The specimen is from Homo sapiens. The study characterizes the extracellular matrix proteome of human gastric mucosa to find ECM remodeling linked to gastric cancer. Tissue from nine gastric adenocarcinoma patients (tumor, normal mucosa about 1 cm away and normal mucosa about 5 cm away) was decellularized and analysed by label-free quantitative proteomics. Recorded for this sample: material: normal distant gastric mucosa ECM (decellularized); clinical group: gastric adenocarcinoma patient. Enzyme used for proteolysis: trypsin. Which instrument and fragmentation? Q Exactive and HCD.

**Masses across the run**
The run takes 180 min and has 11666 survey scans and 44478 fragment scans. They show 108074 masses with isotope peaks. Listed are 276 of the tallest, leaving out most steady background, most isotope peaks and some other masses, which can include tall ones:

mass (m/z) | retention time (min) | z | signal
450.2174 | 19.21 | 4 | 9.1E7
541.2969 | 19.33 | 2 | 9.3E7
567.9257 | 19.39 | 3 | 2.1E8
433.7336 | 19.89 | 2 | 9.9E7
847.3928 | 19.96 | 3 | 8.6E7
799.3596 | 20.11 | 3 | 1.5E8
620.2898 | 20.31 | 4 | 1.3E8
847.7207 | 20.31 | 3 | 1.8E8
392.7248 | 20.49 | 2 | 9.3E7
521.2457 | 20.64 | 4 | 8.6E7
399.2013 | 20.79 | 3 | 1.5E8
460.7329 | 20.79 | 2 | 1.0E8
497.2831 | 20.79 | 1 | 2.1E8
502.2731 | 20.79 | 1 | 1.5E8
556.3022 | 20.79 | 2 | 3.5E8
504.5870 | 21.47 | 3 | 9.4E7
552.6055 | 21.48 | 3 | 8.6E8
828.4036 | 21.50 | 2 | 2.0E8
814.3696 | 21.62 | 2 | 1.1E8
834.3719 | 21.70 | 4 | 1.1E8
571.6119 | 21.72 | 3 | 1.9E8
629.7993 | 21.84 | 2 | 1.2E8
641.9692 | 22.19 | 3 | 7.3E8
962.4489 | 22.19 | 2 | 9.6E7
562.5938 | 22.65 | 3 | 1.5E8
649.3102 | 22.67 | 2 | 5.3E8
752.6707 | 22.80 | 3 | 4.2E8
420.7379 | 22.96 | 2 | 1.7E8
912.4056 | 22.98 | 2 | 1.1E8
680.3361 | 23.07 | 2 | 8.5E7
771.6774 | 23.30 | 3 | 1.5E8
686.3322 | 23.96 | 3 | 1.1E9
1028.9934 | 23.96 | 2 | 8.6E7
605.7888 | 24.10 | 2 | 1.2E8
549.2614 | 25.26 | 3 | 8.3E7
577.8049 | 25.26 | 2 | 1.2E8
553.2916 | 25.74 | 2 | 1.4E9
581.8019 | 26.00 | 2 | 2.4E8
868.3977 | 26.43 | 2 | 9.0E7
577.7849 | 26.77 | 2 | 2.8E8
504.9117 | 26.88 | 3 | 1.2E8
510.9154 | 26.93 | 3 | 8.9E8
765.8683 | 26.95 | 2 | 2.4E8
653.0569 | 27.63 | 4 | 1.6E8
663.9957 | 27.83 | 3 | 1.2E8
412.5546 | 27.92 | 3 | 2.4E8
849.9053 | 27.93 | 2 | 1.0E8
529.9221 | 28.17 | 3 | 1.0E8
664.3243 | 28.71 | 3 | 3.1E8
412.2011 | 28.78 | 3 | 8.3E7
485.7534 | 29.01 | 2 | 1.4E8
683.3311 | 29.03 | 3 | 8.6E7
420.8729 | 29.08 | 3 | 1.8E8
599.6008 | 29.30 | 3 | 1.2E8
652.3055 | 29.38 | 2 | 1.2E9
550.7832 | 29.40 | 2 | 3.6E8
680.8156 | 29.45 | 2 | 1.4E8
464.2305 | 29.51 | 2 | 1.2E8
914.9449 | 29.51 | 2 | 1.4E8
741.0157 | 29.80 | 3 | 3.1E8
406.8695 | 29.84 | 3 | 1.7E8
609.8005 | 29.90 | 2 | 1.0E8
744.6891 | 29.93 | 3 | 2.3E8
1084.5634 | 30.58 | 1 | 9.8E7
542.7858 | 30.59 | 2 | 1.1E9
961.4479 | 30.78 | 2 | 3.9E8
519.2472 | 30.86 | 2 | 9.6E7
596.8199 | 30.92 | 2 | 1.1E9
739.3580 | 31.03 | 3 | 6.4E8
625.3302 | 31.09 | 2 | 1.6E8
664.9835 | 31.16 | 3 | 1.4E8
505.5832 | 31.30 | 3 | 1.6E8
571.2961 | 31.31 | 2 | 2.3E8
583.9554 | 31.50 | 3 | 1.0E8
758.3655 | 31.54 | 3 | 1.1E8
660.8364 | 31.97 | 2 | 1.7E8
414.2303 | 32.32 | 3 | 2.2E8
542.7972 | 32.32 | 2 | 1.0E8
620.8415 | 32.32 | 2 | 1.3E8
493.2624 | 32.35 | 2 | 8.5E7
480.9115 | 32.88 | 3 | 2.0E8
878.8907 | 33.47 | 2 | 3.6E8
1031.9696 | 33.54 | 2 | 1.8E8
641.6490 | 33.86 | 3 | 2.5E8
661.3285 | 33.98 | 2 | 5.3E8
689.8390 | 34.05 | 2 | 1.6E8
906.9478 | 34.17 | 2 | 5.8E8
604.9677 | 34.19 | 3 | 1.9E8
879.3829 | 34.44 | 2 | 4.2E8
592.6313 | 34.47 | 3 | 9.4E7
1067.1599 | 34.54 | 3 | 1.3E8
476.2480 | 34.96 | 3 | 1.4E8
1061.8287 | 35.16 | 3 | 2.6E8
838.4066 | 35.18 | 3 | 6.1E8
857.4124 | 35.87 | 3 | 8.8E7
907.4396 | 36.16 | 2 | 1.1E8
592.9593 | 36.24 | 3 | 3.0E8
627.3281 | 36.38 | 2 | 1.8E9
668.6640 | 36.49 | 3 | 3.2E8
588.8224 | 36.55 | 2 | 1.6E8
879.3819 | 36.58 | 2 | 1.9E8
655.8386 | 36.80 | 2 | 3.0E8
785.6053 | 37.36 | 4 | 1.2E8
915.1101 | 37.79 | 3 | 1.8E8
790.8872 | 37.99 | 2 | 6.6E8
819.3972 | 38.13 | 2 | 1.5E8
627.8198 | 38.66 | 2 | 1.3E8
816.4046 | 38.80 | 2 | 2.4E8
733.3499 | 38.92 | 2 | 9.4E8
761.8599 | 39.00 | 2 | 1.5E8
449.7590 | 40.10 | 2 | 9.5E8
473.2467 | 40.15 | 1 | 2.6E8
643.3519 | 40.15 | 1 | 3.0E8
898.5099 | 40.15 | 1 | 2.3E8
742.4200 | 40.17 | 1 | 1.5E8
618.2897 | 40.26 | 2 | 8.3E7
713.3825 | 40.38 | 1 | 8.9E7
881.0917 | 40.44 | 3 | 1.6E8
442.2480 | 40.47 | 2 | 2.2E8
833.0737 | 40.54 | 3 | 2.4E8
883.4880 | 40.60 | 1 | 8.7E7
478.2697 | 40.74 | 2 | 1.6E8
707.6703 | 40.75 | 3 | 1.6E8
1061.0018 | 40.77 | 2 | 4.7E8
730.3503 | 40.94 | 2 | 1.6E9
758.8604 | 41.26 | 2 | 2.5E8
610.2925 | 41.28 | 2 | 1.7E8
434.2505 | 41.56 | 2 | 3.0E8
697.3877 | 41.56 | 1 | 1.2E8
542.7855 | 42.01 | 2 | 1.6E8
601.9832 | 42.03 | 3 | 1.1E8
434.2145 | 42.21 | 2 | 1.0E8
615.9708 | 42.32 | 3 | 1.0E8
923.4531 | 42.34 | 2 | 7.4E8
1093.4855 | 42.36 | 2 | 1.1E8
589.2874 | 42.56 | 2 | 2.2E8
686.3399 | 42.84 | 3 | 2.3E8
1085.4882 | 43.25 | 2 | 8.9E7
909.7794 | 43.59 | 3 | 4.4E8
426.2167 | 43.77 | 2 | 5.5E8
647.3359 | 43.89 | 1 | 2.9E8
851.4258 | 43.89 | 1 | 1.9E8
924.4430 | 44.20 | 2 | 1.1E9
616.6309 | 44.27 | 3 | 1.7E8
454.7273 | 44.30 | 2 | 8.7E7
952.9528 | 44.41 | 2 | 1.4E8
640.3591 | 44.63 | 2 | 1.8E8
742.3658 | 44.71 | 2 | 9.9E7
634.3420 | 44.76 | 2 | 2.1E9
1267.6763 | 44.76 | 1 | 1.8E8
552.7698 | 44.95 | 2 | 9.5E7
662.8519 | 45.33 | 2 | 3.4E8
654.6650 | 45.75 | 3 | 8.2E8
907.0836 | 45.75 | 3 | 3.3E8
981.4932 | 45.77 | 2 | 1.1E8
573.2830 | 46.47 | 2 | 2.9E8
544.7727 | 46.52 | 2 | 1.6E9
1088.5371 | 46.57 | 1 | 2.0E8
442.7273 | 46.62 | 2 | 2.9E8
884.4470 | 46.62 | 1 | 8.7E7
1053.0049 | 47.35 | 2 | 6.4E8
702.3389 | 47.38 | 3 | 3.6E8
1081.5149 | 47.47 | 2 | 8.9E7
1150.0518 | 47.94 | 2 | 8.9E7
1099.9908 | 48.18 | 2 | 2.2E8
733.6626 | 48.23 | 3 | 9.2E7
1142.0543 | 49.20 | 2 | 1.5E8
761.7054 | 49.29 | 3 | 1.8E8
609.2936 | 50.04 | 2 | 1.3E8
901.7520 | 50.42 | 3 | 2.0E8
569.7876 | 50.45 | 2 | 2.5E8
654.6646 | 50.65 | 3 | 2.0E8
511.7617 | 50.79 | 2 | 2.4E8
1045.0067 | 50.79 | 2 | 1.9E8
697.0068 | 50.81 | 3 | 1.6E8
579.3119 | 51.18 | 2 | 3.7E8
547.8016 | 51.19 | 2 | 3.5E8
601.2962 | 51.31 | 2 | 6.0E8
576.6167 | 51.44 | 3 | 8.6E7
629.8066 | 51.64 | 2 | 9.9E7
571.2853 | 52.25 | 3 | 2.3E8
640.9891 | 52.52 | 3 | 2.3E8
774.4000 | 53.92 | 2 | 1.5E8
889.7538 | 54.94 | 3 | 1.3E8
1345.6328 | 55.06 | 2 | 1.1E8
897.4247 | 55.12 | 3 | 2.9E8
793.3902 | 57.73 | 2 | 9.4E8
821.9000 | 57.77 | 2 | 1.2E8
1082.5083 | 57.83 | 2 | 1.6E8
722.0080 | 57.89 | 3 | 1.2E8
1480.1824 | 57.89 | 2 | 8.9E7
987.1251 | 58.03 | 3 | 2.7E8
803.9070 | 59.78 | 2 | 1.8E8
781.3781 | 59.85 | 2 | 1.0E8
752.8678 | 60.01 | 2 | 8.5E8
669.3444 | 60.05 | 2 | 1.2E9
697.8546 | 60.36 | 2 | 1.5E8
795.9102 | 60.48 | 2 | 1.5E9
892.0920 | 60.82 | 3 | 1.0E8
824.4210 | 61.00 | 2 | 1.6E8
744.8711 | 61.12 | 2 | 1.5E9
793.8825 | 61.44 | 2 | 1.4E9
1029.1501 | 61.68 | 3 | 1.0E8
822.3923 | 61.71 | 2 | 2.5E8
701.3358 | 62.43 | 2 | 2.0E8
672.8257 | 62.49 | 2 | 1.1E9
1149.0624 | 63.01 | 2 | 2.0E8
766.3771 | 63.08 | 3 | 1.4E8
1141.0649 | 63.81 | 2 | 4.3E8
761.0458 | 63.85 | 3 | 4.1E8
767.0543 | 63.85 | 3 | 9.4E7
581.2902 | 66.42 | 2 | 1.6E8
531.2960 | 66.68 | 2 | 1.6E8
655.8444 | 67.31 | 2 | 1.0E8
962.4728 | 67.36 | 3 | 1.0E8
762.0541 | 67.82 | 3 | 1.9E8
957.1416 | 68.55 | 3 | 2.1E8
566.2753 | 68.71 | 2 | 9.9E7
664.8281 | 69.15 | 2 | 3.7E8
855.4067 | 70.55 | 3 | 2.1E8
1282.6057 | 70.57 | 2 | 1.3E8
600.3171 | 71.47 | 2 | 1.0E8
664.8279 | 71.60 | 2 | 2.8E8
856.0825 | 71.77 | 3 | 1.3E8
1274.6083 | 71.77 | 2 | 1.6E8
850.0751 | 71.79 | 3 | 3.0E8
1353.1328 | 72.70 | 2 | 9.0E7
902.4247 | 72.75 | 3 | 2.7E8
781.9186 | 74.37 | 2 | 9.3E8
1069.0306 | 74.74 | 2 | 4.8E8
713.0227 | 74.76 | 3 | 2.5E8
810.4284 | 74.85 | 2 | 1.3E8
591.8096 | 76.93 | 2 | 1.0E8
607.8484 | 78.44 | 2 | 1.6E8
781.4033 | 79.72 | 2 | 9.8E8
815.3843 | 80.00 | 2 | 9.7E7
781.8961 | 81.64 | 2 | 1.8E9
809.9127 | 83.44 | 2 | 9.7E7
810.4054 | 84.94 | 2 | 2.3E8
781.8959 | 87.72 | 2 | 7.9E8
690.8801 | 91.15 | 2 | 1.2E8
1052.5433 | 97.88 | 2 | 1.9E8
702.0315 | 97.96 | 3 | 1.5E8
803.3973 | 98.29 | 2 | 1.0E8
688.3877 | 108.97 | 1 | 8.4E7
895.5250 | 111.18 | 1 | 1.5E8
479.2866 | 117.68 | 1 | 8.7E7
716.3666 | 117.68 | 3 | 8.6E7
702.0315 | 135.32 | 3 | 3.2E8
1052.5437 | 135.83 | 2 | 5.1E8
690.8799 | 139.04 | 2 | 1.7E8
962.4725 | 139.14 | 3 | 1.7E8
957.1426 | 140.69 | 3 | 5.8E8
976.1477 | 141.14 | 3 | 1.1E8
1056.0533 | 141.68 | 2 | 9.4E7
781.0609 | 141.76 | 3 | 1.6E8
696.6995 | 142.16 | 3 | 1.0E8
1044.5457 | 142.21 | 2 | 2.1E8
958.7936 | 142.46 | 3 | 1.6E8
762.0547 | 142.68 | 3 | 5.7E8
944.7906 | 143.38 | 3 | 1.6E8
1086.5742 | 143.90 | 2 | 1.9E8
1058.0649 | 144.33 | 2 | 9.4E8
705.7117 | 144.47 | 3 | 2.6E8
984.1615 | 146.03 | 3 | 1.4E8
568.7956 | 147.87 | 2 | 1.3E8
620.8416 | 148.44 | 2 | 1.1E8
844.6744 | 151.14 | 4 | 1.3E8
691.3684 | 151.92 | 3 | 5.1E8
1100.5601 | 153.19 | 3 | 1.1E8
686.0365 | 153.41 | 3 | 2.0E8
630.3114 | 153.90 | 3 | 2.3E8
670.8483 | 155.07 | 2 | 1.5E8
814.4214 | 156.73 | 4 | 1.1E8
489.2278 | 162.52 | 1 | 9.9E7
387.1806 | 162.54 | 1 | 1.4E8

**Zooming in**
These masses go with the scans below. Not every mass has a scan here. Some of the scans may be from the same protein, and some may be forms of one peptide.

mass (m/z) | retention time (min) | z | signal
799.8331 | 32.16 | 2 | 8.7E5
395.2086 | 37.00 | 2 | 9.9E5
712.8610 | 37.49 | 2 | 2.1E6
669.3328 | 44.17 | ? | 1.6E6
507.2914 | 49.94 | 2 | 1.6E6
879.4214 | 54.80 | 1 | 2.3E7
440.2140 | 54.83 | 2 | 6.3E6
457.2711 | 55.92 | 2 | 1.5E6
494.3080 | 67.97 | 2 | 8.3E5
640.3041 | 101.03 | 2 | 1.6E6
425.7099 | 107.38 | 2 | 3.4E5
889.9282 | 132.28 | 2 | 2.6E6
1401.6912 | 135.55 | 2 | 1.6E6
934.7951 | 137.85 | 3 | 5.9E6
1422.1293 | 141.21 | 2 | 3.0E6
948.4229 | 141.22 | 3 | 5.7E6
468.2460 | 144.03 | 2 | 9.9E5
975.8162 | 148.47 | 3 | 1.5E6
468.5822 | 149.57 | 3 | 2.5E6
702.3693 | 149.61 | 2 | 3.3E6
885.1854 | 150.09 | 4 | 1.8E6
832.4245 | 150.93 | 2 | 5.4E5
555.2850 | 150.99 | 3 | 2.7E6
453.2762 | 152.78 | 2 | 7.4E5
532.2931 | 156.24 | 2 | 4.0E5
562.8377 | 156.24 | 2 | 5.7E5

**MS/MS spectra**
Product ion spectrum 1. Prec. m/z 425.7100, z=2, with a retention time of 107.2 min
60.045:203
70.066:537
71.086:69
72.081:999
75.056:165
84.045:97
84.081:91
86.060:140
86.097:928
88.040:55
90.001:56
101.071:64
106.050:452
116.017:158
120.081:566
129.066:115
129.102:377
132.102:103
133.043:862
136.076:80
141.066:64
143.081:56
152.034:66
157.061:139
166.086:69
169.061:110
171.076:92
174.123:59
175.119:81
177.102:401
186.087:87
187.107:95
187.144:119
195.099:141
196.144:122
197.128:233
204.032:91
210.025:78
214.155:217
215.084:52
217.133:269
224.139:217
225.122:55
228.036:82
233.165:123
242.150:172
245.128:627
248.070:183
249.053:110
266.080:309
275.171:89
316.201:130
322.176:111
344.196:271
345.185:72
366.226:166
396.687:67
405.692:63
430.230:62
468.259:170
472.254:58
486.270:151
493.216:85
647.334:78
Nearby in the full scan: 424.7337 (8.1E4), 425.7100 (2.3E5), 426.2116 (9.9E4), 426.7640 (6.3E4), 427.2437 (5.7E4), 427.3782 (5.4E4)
Identified fragments:
106.050 y1
266.080 y2
242.150 b2
486.270 b4
88.040 y1-H2O
248.070 y2-H2O
224.139 b2-H2O
225.122 b2-NH3
322.176 b3-NH3
468.259 b4-H2O
101.071 a1
214.155 a2
217.133 int(PF-CO)
245.128 int(PF)
344.196 int(PFV)
60.045 immonium S
70.066 immonium P
72.081 immonium V
84.045 immonium Q-NH3
86.097 immonium L/I
120.081 immonium F
133.043 immonium C(cam)
Candidates, best first:
1) QLPFVC[+57.0215]S (prob. 90%)
From: Proteoglycan 3 (PRG3, Q9Y2Y8)

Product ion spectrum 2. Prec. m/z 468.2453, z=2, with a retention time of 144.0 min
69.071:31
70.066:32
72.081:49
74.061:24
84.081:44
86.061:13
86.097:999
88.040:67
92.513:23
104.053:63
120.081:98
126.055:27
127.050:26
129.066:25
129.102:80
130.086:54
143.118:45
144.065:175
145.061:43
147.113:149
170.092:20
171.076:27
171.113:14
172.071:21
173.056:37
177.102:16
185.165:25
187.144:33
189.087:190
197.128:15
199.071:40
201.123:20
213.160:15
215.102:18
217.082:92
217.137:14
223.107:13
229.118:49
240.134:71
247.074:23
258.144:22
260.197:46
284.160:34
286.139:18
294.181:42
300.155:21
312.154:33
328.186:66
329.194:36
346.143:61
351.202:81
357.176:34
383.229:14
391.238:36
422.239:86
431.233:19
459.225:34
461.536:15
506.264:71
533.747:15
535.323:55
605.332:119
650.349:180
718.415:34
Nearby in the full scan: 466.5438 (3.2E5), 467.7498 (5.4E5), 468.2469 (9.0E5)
Identified fragments:
147.113 y1
294.181 y2
351.202 y3
422.239 y4
535.323 y5
650.349 y6
173.056 b2
286.139 b3
129.102 y1-H2O
130.086 y1-NH3
88.040 a1
145.061 a2
258.144 a3
129.066 int(AG)
143.118 int(GI-CO)
171.113 int(GI)
201.123 int(ID-CO)
229.118 int(ID)
300.155 int(DLA)
357.176 int(DLAG)
84.081 immonium K-NH3
86.097 immonium L/I
120.081 immonium F
Candidates, best first:
1) DGIDLAGFK (prob. 99%)
From: Collagen alpha-1(XIV) chain (COL14A1, Q05707)

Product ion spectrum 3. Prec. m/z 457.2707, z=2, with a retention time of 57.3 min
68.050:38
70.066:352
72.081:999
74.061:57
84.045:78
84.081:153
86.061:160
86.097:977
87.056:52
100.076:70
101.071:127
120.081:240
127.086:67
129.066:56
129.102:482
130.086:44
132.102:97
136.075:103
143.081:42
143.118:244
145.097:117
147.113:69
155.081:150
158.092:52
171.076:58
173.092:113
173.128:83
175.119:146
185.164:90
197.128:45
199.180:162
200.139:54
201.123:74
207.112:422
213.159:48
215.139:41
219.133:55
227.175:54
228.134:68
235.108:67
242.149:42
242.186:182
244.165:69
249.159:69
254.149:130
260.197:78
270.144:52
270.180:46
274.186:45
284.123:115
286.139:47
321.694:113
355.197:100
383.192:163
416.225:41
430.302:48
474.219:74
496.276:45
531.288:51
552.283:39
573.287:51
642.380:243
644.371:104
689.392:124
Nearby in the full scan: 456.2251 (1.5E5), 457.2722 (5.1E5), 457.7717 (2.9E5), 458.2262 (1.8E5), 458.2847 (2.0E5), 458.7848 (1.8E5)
Identified fragments:
147.113 y1
260.197 y2
430.302 y4
642.380 y6
321.694 y6²⁺
173.092 b2
129.102 y1-H2O
130.086 y1-NH3
242.186 y2-H2O
155.081 b2-H2O
254.149 b3-H2O
145.097 a2
244.165 a3
173.128 int(TV-CO)
185.164 int(VL-CO)
197.128 int(VP)
201.123 int(TV)
213.159 int(VL)
284.123 int(PDA)
286.139 int(DAV)
383.192 int(VPDA)
496.276 int(PDAVL)
70.066 immonium P
72.081 immonium V
74.061 immonium T
84.081 immonium K-NH3
86.097 immonium L/I
Candidates, best first:
1) ATVPDAVLK (prob. 98%)
From: Potassium-transporting ATPase alpha chain 1 (ATP4A, P20648)

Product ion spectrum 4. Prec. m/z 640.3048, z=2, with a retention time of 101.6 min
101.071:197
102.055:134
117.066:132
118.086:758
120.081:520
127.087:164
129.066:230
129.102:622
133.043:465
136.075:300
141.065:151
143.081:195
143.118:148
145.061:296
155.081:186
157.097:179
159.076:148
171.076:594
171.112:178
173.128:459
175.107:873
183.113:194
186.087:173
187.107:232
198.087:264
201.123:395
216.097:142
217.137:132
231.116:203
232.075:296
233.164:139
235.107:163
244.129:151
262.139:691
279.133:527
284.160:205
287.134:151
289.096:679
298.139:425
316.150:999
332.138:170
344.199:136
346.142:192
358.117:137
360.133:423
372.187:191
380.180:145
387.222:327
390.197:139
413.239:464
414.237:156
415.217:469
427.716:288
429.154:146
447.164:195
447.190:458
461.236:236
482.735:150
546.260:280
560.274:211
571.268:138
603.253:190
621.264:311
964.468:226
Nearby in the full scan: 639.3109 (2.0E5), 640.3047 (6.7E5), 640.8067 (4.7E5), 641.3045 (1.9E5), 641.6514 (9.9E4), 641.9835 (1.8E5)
Identified fragments:
118.086 y1
175.107 y2
262.139 y3
390.197 y5
461.236 y6
621.264 y7
201.123 b2
316.150 b3
415.217 b4
546.260 b5
157.097 y2-H2O
244.129 y3-H2O
372.187 y5-H2O
603.253 y7-H2O
183.113 b2-H2O
298.139 b3-H2O
173.128 a2
387.222 a4
198.087 int(GAS-H2O)
216.097 int(GAS)
287.134 int(AGAS)
289.096 int(C[+57.0215]AG)
344.199 int(VMI)
346.142 int(DVM)
360.133 int(C[+57.0215]AGA)
447.190 int(TDVM)
133.043 immonium C(cam)
Candidates, best first:
1) VTDVMIC[+57.0215]AGASGV (prob. 99%)
From: Chymotrypsinogen B (P00767, Bos taurus), a common contaminant

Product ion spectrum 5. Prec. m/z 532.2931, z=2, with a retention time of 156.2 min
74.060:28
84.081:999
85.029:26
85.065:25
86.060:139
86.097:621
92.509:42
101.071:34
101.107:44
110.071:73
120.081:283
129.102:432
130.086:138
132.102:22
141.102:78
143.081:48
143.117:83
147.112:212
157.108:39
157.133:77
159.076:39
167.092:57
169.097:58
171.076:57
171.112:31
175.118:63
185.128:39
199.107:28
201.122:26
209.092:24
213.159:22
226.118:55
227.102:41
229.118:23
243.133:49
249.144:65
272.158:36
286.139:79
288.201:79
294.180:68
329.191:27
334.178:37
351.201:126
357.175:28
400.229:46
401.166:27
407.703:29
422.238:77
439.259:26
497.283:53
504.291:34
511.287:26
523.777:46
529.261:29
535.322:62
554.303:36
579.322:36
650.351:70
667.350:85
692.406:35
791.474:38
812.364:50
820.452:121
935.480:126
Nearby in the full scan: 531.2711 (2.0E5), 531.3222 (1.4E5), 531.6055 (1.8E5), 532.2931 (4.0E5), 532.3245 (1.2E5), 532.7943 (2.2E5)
Against scan 2, the neutral mass is about 128.10 Da heavier. Recurring here: scan 2's y1, y2, y3, y4, y5 and y6.
Identified fragments:
147.112 y1
294.180 y2
351.201 y3
422.238 y4
535.322 y5
650.351 y6
820.452 y8
935.480 y9
529.261 b5
129.102 y1-H2O
130.086 y1-NH3
334.178 y3-NH3
226.118 b2-H2O
227.102 b2-NH3
101.107 a1
523.777 prec-NH3²⁺
286.139 int(DGI)
357.175 int(DLAG)
401.166 int(DGID)
84.081 immonium K-NH3
86.097 immonium L/I
120.081 immonium F
Candidates, best first:
1) KDGIDLAGFK (prob. 99%)
From: Collagen alpha-1(XIV) chain (COL14A1, Q05707)

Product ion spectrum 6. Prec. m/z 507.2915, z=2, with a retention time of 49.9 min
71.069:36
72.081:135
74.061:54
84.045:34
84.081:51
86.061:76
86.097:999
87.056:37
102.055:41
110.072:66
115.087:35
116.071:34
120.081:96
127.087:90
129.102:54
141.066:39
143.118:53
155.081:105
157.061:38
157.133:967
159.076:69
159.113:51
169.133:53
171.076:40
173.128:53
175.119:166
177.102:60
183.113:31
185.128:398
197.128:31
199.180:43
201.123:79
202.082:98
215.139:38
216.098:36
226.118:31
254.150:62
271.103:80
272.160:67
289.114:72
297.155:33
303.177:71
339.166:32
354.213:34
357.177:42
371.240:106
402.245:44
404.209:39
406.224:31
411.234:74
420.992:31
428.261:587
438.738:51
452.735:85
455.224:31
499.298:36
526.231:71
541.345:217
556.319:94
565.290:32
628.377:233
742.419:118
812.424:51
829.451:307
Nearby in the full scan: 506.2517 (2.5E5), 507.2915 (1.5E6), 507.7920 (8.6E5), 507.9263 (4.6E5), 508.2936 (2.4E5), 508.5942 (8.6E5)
Identified fragments:
175.119 y1
371.240 y3
428.261 y4
541.345 y5
628.377 y6
742.419 y7
829.451 y8
185.128 b2
272.160 b3
354.213 y3-NH3
411.234 y4-NH3
812.424 y8-NH3
406.224 y8-H2O²⁺
254.150 b3-H2O
455.224 b5-H2O
157.133 a2
127.087 int(GP-CO)
155.081 int(GP)
169.133 int(PV-CO)
173.128 int(LS-CO)
183.113 int(LS-H2O)
197.128 int(PV)
201.123 int(LS)
202.082 int(SN)
271.103 int(SNS-H2O)
289.114 int(SNS)
72.081 immonium V
86.097 immonium L/I
87.056 immonium N
Candidates, best first:
1) ALSNSIGPVR (prob. 99%)
From: Nidogen-1 (NID1, P14543)

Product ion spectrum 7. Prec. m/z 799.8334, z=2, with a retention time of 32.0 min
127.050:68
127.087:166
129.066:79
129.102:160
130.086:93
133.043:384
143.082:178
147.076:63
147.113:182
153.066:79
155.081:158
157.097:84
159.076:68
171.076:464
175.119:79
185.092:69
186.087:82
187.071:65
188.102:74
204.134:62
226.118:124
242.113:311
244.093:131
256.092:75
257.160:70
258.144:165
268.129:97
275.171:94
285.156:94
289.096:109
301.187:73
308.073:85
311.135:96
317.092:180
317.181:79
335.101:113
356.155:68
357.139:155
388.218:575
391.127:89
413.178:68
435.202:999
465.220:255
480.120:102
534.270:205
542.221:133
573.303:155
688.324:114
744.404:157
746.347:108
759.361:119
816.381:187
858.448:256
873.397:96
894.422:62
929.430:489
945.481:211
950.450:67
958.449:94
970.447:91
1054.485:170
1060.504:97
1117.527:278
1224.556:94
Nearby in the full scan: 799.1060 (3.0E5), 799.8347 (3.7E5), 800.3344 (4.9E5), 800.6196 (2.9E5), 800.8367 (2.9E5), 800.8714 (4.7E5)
Identified fragments:
147.113 y1
275.171 y2
435.202 y3
534.270 y4
744.404 y6
858.448 y8
945.481 y9
1060.504 y10
1117.527 y11
335.101 b3
129.102 y1-H2O
130.086 y1-NH3
257.160 y2-H2O
258.144 y2-NH3
317.092 b3-H2O
147.076 a2
480.120 int(C[+57.0215]M[+15.9949]GD)
133.043 immonium C(cam)
Candidates, best first:
1) SSC[+57.0215]M[+15.9949]GDSGGPLVC[+57.0215]QK (prob. 99%)
From: Chymotrypsinogen B (P00767, Bos taurus) (or a close relative), a common contaminant

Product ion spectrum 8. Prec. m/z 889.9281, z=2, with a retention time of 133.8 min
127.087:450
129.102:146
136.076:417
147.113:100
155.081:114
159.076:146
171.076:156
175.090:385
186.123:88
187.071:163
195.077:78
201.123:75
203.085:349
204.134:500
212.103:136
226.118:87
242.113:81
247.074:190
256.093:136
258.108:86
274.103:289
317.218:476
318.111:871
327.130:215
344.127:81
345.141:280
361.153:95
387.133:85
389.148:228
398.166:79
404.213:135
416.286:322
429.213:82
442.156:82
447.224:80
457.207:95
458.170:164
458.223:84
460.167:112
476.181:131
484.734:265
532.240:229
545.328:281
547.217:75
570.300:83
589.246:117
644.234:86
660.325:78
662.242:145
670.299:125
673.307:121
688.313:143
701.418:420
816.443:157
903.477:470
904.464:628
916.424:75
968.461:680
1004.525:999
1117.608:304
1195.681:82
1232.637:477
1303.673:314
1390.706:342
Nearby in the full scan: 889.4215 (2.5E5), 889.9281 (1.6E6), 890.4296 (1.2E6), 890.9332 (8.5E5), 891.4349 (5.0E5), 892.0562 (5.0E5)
Identified fragments:
147.113 y1
204.134 y2
317.218 y3
416.286 y4
545.328 y5
701.418 y7
816.443 y8
903.477 y9
1004.525 y10
1117.608 y11
1232.637 y12
1303.673 y13
1390.706 y14
203.085 b2
318.111 b3
389.148 b4
476.181 b5
547.217 b6
662.242 b7
129.102 y1-H2O
186.123 y2-H2O
458.170 b5-H2O
644.234 b7-H2O
175.090 a2
361.153 a4
159.076 int(AS)
187.071 int(N[+0.9840]A)
247.074 int(MN[+0.9840])
256.093 int(N[+0.9840]AS-H2O)
274.103 int(N[+0.9840]AS)
345.141 int(N[+0.9840]ASA)
Candidates, best first:
1) AMN[+0.9840]ASAN[+0.9840]ITSDGVEVLGK (prob. 99%)
From: Collagen alpha-1(XIV) chain (COL14A1, Q05707)

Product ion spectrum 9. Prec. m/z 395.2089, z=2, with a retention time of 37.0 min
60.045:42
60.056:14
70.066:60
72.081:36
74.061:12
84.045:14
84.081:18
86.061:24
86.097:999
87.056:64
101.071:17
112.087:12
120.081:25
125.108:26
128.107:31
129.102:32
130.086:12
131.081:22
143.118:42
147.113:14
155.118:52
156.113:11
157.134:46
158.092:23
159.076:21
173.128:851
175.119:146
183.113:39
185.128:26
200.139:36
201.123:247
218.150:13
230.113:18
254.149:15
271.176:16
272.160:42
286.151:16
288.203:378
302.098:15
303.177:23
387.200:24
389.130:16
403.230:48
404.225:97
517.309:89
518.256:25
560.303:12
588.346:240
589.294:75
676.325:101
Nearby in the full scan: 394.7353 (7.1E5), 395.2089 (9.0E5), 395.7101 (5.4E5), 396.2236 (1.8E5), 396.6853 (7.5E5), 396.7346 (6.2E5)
Identified fragments:
175.119 y1
288.203 y2
403.230 y3
518.256 y4
589.294 y5
676.325 y6
201.123 b2
272.160 b3
158.092 y1-NH3
271.176 y2-NH3
183.113 b2-H2O
254.149 b3-H2O
173.128 a2
131.081 int(SA-CO)
159.076 int(SA)
302.098 int(ADD)
389.130 int(SADD)
60.045 immonium S
86.097 immonium L/I
112.087 immonium R-NH3
Candidates, best first:
1) LSADDIR (prob. 50%)
2) LSADDLR (prob. 50%)
I/L variants: identical fragment masses.
From: Serine/threonine-protein phosphatase 2A 55 kDa regulatory subunit B alpha isoform (PPP2R2A, P63151) (or a close relative)

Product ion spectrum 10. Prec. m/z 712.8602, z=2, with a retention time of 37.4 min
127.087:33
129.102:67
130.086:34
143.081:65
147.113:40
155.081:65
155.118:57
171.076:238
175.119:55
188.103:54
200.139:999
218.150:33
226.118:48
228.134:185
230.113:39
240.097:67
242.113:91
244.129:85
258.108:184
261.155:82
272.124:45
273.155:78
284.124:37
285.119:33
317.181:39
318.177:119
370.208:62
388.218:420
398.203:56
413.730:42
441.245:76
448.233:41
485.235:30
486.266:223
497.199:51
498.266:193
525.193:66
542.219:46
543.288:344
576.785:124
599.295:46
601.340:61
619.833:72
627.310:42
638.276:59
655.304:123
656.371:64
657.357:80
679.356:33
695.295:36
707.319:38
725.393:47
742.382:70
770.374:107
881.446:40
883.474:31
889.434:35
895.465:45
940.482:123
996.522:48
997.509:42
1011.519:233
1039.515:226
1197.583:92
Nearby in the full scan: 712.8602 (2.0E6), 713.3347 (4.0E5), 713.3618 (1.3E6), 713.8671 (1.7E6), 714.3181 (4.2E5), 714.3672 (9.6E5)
Identified fragments:
175.119 y1
1011.519 y9
1197.583 y11
599.295 y11²⁺
228.134 b3
200.139 a3
Candidates, best first:
1) AGVGEEKAEQPPGR (prob. 30%)

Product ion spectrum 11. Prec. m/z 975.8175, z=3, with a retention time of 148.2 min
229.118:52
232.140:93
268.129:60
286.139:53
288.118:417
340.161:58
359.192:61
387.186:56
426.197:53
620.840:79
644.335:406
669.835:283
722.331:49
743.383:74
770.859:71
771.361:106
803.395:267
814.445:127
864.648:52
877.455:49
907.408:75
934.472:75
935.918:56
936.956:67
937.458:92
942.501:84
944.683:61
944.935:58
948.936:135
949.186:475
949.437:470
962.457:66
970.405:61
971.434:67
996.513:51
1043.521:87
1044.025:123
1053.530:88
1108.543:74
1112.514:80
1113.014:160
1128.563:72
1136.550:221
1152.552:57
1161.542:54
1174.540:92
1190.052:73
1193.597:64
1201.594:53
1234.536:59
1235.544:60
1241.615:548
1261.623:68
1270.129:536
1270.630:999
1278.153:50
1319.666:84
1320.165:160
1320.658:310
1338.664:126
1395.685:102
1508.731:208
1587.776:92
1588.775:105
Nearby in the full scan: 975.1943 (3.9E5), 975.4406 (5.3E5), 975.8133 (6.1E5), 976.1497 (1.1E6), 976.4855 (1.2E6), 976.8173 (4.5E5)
Identified fragments:
232.140 y2
644.335 y6
814.445 y8
942.501 y9
1128.563 y11
1241.615 y12
1338.664 y13
669.835 y13²⁺
1395.685 y14
1508.731 y15
803.395 y16²⁺
936.956 y19²⁺
1043.521 y21²⁺
1136.550 y23²⁺
1270.129 y26²⁺
1319.666 y27²⁺
288.118 b3
387.186 b4
996.513 b10
1053.530 b11
1320.658 b14
1587.776 b17
1261.623 y26-NH3²⁺
426.197 b5-H2O
359.192 a4
229.118 int(EV)
268.129 int(GPP[+15.9949])
286.139 int(GEV)
937.458 y19²⁺ 13C
1044.025 y21²⁺ 13C
1270.630 y26²⁺ 13C
1320.165 y27²⁺ 13C
1588.775 b17 13C
Candidates, best first:
1) TGEVGPLGERGPP[+15.9949]GPP[+15.9949]GPP[+15.9949]GEQGLP[+15.9949]GLEGR (prob. 65%)
2) TGEVGPLGERGPP[+15.9949]GPP[+15.9949]GP[+15.9949]PGEQGLP[+15.9949]GLEGR (prob. 5%)
Localization is not certain.
From: Collagen alpha-3(V) chain (COL5A3, P25940), if the peptide is right

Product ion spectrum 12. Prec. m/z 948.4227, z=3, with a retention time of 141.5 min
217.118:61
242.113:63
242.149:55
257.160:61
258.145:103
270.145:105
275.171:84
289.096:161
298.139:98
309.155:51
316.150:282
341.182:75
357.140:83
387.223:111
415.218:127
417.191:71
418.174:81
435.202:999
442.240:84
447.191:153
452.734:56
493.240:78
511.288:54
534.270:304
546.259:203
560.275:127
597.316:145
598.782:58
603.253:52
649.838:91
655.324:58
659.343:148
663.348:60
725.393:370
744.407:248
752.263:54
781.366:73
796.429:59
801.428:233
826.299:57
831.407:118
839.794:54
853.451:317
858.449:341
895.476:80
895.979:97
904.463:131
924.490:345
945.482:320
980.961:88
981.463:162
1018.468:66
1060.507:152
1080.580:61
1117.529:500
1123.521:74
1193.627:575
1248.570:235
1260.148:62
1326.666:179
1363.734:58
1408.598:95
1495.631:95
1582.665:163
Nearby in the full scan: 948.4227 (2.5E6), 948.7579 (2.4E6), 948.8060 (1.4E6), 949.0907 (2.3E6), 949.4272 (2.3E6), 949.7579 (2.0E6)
Against scan 4, the neutral mass is about 1563.65 Da heavier. Recurring here: scan 4's b3, b4 and b5.
Identified fragments:
275.171 y2
435.202 y3
534.270 y4
744.407 y6
801.428 y7
858.449 y8
945.482 y9
1060.507 y10
1117.529 y11
1248.570 y12
1408.598 y13
1495.631 y14
1582.665 y15
316.150 b3
415.218 b4
546.259 b5
659.343 b6
1018.468 b10
257.160 y2-H2O
258.145 y2-NH3
417.191 y3-H2O
418.174 y3-NH3
298.139 b3-H2O
387.223 a4
289.096 int(C[+57.0215]Q)
447.191 int(TDVM)
Candidates, best first:
1) VTDVMIC[+57.0215]AGASGVSSC[+57.0215]MGDSGGPLVC[+57.0215]QK (prob. 99%)
From: Chymotrypsinogen B (P00767, Bos taurus), a common contaminant

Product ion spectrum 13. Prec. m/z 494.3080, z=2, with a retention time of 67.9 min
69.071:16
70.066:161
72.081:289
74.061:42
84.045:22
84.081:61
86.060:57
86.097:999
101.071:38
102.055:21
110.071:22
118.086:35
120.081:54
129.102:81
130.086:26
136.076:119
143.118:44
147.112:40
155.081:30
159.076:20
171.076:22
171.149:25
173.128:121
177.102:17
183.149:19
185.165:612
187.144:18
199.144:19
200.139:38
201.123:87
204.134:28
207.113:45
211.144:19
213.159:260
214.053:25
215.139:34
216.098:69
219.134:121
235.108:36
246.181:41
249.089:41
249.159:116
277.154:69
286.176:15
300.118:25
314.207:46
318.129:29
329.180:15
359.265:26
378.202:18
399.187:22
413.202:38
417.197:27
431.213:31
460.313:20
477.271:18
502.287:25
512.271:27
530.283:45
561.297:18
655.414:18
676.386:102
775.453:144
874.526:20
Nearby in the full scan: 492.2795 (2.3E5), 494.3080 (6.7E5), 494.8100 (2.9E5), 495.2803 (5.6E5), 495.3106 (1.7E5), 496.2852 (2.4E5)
Identified fragments:
147.112 y1
246.181 y2
359.265 y3
460.313 y4
676.386 y6
775.453 y7
874.526 y8
213.159 b2
129.102 y1-H2O
130.086 y1-NH3
286.176 y5-H2O²⁺
185.165 a2
171.149 int(VV-CO)
187.144 int(TL-CO)
199.144 int(VV)
215.139 int(TL)
300.118 int(SET-H2O)
314.207 int(TLV)
318.129 int(SET)
417.197 int(VSET)
431.213 int(SETL)
72.081 immonium V
74.061 immonium T
84.045 immonium E-H2O
84.081 immonium K-NH3
86.097 immonium L/I
102.055 immonium E
Candidates, best first:
1) IVVSETLVK (prob. 99%)
From: Collagen alpha-1(XIV) chain (COL14A1, Q05707)

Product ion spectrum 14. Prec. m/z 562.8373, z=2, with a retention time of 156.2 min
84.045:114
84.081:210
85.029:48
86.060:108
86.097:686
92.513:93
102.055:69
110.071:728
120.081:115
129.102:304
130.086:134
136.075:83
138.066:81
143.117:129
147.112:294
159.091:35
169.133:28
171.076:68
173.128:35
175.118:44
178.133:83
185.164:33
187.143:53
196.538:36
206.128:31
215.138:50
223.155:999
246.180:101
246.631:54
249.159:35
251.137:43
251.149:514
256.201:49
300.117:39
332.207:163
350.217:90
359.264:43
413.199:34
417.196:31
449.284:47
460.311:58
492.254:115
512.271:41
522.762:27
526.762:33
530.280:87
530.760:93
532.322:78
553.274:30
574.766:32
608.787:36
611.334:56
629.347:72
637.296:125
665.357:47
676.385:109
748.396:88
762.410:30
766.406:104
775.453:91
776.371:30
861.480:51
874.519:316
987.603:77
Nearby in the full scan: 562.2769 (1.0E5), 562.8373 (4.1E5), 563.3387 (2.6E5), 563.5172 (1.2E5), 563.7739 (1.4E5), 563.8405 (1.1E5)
Compared with scan 13, this peptide measures about 137.06 Da heavier. Shared peaks include that scan's y1, y2, y3, y4, y6, y7 and y8. Shifted by that mass: that scan's b2 to 350.217 (b3 here).
Identified fragments:
147.112 y1
246.180 y2
359.264 y3
460.311 y4
676.385 y6
775.453 y7
874.519 y8
987.603 y9
251.149 b2
350.217 b3
449.284 b4
665.357 b6
766.406 b7
129.102 y1-H2O
130.086 y1-NH3
332.207 b3-H2O
748.396 b7-H2O
861.480 b8-H2O
223.155 a2
187.143 int(TL-CO)
215.138 int(TL)
417.196 int(VSET)
84.045 immonium E-H2O
84.081 immonium K-NH3
86.097 immonium L/I
102.055 immonium E
110.071 immonium H
Candidates, best first:
1) HIVVSETLVK (prob. 99%)
From: Collagen alpha-1(XIV) chain (COL14A1, Q05707)

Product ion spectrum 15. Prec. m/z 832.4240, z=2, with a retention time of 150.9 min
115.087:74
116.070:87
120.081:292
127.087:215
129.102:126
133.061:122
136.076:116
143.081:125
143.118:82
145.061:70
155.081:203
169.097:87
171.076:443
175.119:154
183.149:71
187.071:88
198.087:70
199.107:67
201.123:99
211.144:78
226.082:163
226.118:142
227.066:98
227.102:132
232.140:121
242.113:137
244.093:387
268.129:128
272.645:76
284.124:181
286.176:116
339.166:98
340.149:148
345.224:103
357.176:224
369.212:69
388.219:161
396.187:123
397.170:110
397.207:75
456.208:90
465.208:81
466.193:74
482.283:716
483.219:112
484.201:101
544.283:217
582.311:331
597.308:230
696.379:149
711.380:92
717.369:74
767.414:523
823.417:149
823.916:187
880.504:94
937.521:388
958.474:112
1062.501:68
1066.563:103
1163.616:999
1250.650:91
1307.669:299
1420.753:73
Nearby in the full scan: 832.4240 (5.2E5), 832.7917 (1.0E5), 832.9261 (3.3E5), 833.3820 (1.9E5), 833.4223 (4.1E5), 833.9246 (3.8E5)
Identified fragments:
175.119 y1
232.140 y2
345.224 y3
482.283 y4
597.308 y5
696.379 y6
767.414 y7
880.504 y8
937.521 y9
1066.563 y10
1163.616 y11
582.311 y11²⁺
1250.650 y12
1307.669 y13
1420.753 y14
244.093 b2
357.176 b3
226.082 b2-H2O
227.066 b2-NH3
339.166 b3-H2O
340.149 b3-NH3
396.187 b4-H2O
397.170 b4-NH3
483.219 b5-H2O
484.201 b5-NH3
823.417 prec-H2O²⁺
823.916 prec-NH3²⁺
145.061 int(GS)
187.071 int(EG)
199.107 int(PE-CO)
227.102 int(PE)
242.113 int(GSP)
284.124 int(PEG)
397.207 int(PEGI)
Candidates, best first:
1) QDLGSPEGIAVDHLGR (prob. 99%)
From: Nidogen-1 (NID1, P14543)

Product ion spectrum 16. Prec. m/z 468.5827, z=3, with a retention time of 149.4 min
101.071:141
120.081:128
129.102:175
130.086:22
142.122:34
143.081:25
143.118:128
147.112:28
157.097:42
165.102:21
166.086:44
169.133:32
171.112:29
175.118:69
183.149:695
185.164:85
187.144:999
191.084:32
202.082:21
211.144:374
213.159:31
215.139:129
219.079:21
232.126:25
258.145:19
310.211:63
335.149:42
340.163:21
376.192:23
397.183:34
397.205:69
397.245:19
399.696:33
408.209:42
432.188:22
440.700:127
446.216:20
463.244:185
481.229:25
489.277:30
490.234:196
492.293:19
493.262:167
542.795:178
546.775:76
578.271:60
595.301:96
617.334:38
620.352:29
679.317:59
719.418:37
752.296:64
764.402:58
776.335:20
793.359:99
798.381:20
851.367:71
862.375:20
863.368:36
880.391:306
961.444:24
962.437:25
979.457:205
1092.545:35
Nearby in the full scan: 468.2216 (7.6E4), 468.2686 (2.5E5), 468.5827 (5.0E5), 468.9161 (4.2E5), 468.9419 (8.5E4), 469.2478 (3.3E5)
Identified fragments:
147.112 y1
463.244 y3
232.126 y3²⁺
578.271 y4
679.317 y5
340.163 y5²⁺
793.359 y6
397.183 y6²⁺
880.391 y7
440.700 y7²⁺
979.457 y8
490.234 y8²⁺
1092.545 y9
546.775 y9²⁺
595.301 y10²⁺
397.205 y10³⁺
215.139 b2
129.102 y1-H2O
130.086 y1-NH3
446.216 y3-NH3
776.335 y6-NH3
862.375 y7-H2O
863.368 y7-NH3
432.188 y7-NH3²⁺
961.444 y8-H2O
962.437 y8-NH3
481.229 y8-H2O²⁺
187.144 a2
183.149 int(LP-CO)
185.164 int(IV-CO)
202.082 int(SN)
211.144 int(LP)
213.159 int(IV)
310.211 int(PIV)
397.245 int(PIVS)
Candidates, best first:
1) TLPIVSNTDC[+57.0215]RK (prob. 99%)
From: Chymotrypsinogen B (P00767, Bos taurus), a common contaminant

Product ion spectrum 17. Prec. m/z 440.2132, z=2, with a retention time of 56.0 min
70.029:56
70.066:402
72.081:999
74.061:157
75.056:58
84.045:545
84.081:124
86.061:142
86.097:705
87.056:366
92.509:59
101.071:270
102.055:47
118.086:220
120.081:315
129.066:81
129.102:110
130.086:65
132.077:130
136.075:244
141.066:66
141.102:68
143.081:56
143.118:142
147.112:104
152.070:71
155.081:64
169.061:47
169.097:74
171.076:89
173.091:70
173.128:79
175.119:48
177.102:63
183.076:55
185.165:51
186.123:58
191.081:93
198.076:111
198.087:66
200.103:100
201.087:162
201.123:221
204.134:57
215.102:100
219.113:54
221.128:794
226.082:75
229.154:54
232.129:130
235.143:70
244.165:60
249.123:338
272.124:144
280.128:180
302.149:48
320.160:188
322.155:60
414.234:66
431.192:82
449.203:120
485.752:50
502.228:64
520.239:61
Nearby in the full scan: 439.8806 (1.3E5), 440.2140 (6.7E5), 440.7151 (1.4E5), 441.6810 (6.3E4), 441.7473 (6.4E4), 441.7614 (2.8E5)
Identified fragments:
118.086 y1
232.129 y2
249.123 b2
320.160 b3
449.203 b4
520.239 b5
215.102 y2-NH3
302.149 b3-H2O
431.192 b4-H2O
502.228 b5-H2O
74.061 a1
221.128 a2
272.124 int(AEA)
72.081 immonium V
84.045 immonium E-H2O
87.056 immonium N
101.071 immonium Q
102.055 immonium E
120.081 immonium F
Candidates, best first:
1) TFAEAQNV (prob. 99%)
From: Proteoglycan 3 (PRG3, Q9Y2Y8)

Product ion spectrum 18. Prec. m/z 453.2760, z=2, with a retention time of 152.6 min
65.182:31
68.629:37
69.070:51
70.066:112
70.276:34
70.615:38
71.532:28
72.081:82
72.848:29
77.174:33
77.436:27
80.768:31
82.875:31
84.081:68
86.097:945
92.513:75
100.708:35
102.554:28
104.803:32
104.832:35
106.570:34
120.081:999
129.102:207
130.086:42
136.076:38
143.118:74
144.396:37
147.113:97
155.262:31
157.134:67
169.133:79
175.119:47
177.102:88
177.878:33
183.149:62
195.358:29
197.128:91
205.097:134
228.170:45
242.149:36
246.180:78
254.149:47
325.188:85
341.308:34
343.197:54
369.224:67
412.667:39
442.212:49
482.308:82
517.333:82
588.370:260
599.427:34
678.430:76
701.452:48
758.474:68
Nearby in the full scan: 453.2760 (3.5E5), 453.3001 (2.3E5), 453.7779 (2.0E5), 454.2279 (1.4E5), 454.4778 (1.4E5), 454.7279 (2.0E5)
Identified fragments:
147.113 y1
246.180 y2
517.333 y5
588.370 y6
701.452 y7
758.474 y8
205.097 b2
129.102 y1-H2O
130.086 y1-NH3
228.170 y2-H2O
177.102 a2
242.149 int(GIA)
343.197 int(IAAS)
72.081 immonium V
84.081 immonium K-NH3
86.097 immonium L/I
120.081 immonium F
Candidates, best first:
1) FGIAASLVK (prob. 99%)
From: NADH dehydrogenase [ubiquinone] 1 alpha subcomplex subunit 11 (NDUFA11, Q86Y39)

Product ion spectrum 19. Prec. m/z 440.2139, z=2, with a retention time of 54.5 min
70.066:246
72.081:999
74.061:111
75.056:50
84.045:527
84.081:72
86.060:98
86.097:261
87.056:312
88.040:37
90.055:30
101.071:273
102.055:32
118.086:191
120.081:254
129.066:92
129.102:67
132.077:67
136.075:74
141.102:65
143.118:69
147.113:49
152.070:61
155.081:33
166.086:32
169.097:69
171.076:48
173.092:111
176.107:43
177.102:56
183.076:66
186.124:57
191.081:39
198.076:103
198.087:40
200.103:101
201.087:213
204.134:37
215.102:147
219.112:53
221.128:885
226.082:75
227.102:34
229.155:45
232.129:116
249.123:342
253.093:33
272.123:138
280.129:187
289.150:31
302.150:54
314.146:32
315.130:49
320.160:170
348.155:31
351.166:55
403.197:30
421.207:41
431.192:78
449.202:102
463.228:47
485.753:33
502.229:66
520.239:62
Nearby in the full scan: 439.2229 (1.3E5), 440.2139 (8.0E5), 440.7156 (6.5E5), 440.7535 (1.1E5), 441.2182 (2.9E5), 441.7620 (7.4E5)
The same precursor as scan 17, but 2 min earlier. Shared peaks include scan 17's b2, b3, b4, b5, y1 and y2.
Identified fragments:
118.086 y1
232.129 y2
249.123 b2
320.160 b3
449.202 b4
520.239 b5
215.102 y2-NH3
302.150 b3-H2O
431.192 b4-H2O
502.229 b5-H2O
74.061 a1
221.128 a2
421.207 a4
173.092 int(AE-CO)
183.076 int(AE-H2O)
200.103 int(AQ)
201.087 int(AE)
219.112 int(FA)
272.123 int(AEA)
314.146 int(AQN)
348.155 int(FAE)
72.081 immonium V
84.045 immonium E-H2O
87.056 immonium N
101.071 immonium Q
102.055 immonium E
120.081 immonium F
Candidates, best first:
1) TFAEAQNV (prob. 99%)
From: Proteoglycan 3 (PRG3, Q9Y2Y8)

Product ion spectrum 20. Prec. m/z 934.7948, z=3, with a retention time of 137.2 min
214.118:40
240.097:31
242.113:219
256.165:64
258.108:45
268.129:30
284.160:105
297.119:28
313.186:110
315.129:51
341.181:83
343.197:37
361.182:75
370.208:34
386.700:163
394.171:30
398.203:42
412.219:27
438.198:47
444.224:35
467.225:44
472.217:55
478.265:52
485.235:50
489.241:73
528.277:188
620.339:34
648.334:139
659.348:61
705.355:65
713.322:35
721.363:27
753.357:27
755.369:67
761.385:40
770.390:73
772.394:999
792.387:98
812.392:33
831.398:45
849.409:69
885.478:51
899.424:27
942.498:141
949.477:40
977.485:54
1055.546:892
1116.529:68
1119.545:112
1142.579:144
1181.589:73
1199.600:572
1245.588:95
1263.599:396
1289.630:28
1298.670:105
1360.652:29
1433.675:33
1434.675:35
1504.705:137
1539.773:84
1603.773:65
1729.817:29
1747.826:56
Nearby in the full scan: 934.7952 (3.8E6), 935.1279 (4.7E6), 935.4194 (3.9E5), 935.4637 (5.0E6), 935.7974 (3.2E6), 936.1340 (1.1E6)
Identified fragments:
361.182 y3
489.241 y4
659.348 y6
772.394 y7
386.700 y7²⁺
885.478 y8
942.498 y9
1055.546 y10
528.277 y10²⁺
1142.579 y11
1199.600 y12
1298.670 y13
1539.773 y16
770.390 y16²⁺
977.485 y20²⁺
258.108 b3
315.129 b4
792.387 b9
849.409 b10
1116.529 b13
1263.599 b14
1433.675 b16
1504.705 b17
1603.773 b18
1747.826 b20
472.217 y4-NH3
755.369 y7-NH3
1181.589 y12-H2O
705.355 y15-NH3²⁺
761.385 y16-H2O²⁺
240.097 b3-H2O
297.119 b4-H2O
394.171 b5-H2O
831.398 b10-H2O
1245.588 b14-H2O
1729.817 b20-H2O
242.113 int(P[+15.9949]GA)
268.129 int(P[+15.9949]GP)
284.160 int(P[+15.9949]GL)
341.181 int(P[+15.9949]GAV)
398.203 int(P[+15.9949]GAVG)
412.219 int(P[+15.9949]GLQ)
438.198 int(P[+15.9949]GPP[+15.9949]G)
478.265 int(PP[+15.9949]GPI)
485.235 int(P[+15.9949]GAVGS)
1434.675 b16 13C
Candidates, best first:
1) GSP[+15.9949]GPP[+15.9949]GPIGPP[+15.9949]GFP[+15.9949]GAVGSP[+15.9949]GLP[+15.9949]GLQGER (prob. 65%)
From: Collagen alpha-1(XVI) chain (COL16A1, Q07092), if the peptide is right

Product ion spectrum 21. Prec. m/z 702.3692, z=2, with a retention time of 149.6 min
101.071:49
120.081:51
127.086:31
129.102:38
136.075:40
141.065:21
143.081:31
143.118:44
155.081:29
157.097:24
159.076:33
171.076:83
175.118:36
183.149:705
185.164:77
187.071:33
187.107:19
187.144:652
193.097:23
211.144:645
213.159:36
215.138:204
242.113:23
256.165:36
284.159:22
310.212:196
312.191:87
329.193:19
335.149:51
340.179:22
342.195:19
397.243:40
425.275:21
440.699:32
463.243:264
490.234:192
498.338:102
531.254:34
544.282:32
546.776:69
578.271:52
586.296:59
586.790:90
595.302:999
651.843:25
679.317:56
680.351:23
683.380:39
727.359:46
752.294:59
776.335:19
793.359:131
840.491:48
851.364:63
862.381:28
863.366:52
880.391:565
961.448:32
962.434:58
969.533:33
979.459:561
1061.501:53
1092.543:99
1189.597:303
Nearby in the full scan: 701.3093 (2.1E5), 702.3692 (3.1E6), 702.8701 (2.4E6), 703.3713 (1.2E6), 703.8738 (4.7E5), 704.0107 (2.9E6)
The same neutral mass as scan 16, at another charge and at about the same time. Shared peaks include scan 16's y6, y7, y7²⁺, y8, y8²⁺, y9, y9²⁺ and y10²⁺.
Identified fragments:
463.243 y3
578.271 y4
679.317 y5
793.359 y6
880.391 y7
440.699 y7²⁺
979.459 y8
490.234 y8²⁺
1092.543 y9
546.776 y9²⁺
1189.597 y10
595.302 y10²⁺
651.843 y11²⁺
215.138 b2
312.191 b3
425.275 b4
129.102 y1-H2O
776.335 y6-NH3
862.381 y7-H2O
863.366 y7-NH3
961.448 y8-H2O
962.434 y8-NH3
586.296 y10-H2O²⁺
586.790 y10-NH3²⁺
187.144 a2
183.149 int(LP-CO)
185.164 int(IV-CO)
187.107 int(VS)
211.144 int(LP)
213.159 int(IV)
310.212 int(PIV)
397.243 int(PIVS)
Candidates, best first:
1) TLPIVSNTDC[+57.0215]RK (prob. 99%)
From: Chymotrypsinogen B (P00767, Bos taurus), a common contaminant

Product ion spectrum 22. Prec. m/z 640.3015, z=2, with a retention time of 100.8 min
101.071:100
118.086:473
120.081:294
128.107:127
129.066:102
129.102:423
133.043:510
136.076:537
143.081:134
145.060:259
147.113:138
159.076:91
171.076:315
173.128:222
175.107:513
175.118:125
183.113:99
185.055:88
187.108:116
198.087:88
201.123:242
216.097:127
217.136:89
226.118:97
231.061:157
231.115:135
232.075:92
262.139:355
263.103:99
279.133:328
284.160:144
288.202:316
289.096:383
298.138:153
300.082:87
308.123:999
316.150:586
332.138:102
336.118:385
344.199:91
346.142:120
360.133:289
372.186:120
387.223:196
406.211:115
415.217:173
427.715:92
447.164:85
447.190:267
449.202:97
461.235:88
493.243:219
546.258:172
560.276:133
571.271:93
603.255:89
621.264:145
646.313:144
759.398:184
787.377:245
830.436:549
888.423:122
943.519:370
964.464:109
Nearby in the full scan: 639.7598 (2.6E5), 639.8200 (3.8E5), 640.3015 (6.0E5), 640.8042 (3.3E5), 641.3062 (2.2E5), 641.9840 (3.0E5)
Same precursor as scan 4. Recurring here: that scan's b3, b4, b5, y1, y2, y3, y6 and y7.
Identified fragments:
118.086 y1
175.107 y2
262.139 y3
461.235 y6
621.264 y7
964.464 y10
201.123 b2
316.150 b3
415.217 b4
546.258 b5
372.186 y5-H2O
603.255 y7-H2O
183.113 b2-H2O
298.138 b3-H2O
173.128 a2
387.223 a4
198.087 int(GAS-H2O)
216.097 int(GAS)
289.096 int(C[+57.0215]AG)
344.199 int(VMI)
346.142 int(DVM)
360.133 int(C[+57.0215]AGA)
447.190 int(TDVM)
133.043 immonium C(cam)
Candidates, best first:
1) VTDVMIC[+57.0215]AGASGV (prob. 90%)
From: Chymotrypsinogen B (P00767, Bos taurus), a common contaminant

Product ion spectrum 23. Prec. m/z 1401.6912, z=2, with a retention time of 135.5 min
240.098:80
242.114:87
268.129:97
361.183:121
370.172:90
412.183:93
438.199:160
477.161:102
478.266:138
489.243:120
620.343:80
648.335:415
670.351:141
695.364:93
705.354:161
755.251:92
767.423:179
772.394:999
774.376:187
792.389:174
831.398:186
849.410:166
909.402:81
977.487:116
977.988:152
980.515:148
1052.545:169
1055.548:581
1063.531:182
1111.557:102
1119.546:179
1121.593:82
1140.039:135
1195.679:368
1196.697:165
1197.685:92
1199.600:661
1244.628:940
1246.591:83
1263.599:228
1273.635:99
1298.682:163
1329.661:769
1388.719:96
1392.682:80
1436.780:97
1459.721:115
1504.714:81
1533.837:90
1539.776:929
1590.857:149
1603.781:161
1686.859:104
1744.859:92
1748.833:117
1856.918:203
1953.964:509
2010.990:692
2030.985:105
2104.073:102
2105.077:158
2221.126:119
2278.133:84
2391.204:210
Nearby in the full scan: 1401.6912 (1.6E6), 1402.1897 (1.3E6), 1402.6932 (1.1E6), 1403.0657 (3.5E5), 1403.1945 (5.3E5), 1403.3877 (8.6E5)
Identified fragments:
361.183 y3
489.243 y4
772.394 y7
1055.548 y10
1199.600 y12
1298.682 y13
1539.776 y16
1686.859 y17
1856.918 y19
1953.964 y20
977.487 y20²⁺
2010.990 y21
2221.126 y23
2278.133 y24
2391.204 y25
1244.628 y26²⁺
1329.661 y28²⁺
412.183 b5
792.389 b9
849.410 b10
1263.599 b14
1504.714 b17
1603.781 b18
2030.985 b23
705.354 y15-NH3²⁺
240.098 b3-H2O
774.376 b9-H2O
831.398 b10-H2O
1392.682 prec-H2O²⁺
242.114 int(P[+15.9949]GA)
268.129 int(P[+15.9949]GP)
438.199 int(P[+15.9949]GPP[+15.9949]G)
478.266 int(PP[+15.9949]GPI)
977.988 y20²⁺ 13C
Candidates, best first:
1) GSP[+15.9949]GPP[+15.9949]GPIGPP[+15.9949]GFP[+15.9949]GAVGSP[+15.9949]GLP[+15.9949]GLQGER (prob. 75%)
From: Collagen alpha-1(XVI) chain (COL16A1, Q07092), if the peptide is right

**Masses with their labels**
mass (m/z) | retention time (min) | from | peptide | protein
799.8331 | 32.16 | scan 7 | SSC[+57.0215]M[+15.9949]GDSGGPLVC[+57.0215]QK | Chymotrypsinogen B (P00767) of Bos taurus (or a close relative), a contaminant
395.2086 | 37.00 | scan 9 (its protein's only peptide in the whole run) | LSADDIR (I or L uncertain) | PPP2R2A (or a close relative) (rests on one peptide)
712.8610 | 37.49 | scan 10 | AGVGEEKAEQPPGR (only a guess) | -
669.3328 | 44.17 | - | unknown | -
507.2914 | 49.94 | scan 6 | ALSNSIGPVR | NID1
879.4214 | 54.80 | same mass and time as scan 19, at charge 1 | TFAEAQNV | PRG3
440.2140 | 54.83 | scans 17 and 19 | TFAEAQNV | PRG3
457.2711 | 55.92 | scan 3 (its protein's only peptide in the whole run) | ATVPDAVLK | ATP4A (rests on one peptide)
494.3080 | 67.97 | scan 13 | IVVSETLVK | COL14A1
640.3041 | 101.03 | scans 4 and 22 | VTDVMIC[+57.0215]AGASGV | Chymotrypsinogen B (P00767) of Bos taurus, a contaminant
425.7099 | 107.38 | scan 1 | QLPFVC[+57.0215]S | PRG3
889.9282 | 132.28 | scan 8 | AMN[+0.9840]ASAN[+0.9840]ITSDGVEVLGK | COL14A1
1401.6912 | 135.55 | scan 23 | GSP[+15.9949]GPP[+15.9949]GPIGPP[+15.9949]GFP[+15.9949]GAVGSP[+15.9949]GLP[+15.9949]GLQGER (uncertain) | COL16A1, if the peptide is right
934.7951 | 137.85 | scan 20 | GSP[+15.9949]GPP[+15.9949]GPIGPP[+15.9949]GFP[+15.9949]GAVGSP[+15.9949]GLP[+15.9949]GLQGER (uncertain) | COL16A1, if the peptide is right
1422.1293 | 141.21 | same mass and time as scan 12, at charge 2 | VTDVMIC[+57.0215]AGASGVSSC[+57.0215]MGDSGGPLVC[+57.0215]QK | Chymotrypsinogen B (P00767) of Bos taurus, a contaminant
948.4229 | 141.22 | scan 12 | VTDVMIC[+57.0215]AGASGVSSC[+57.0215]MGDSGGPLVC[+57.0215]QK | Chymotrypsinogen B (P00767) of Bos taurus, a contaminant
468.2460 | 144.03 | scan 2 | DGIDLAGFK | COL14A1
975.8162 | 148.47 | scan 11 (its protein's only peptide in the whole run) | TGEVGPLGERGPP[+15.9949]GPP[+15.9949]GPP[+15.9949]GEQGLP[+15.9949]GLEGR (uncertain) | COL5A3, if the peptide is right (rests on one peptide)
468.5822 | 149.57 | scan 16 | TLPIVSNTDC[+57.0215]RK | Chymotrypsinogen B (P00767) of Bos taurus, a contaminant
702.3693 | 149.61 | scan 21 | TLPIVSNTDC[+57.0215]RK | Chymotrypsinogen B (P00767) of Bos taurus, a contaminant
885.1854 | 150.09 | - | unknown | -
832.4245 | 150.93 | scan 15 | QDLGSPEGIAVDHLGR | NID1
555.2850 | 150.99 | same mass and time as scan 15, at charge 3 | QDLGSPEGIAVDHLGR | NID1
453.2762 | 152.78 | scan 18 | FGIAASLVK | NDUFA11
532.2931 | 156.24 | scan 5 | KDGIDLAGFK | COL14A1
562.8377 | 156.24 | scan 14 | HIVVSETLVK | COL14A1

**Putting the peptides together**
- Scans 1, 17 and 19: 2 peptides of Proteoglycan 3 (PRG3, Q9Y2Y8). These scans cover residues 120-127 and 218-224 of its 225 residues.
- Scans 2, 5, 8, 13 and 14: 5 peptides of Collagen alpha-1(XIV) chain (COL14A1, Q05707). These scans cover residues 1222-1231, 1361-1370 and 1382-1399 of its 1796 residues.
- Scans 4, 7, 12, 16, 21 and 22: 4 peptides of Chymotrypsinogen B (P00767, Bos taurus), a common contaminant. These scans cover residues 159-170 and 176-203 of its 245 residues. 1 of the peptides could also come from a close relative.
- Scans 6 and 15: 2 peptides of Nidogen-1 (NID1, P14543). These scans cover residues 652-661 and 1018-1033 of its 1247 residues.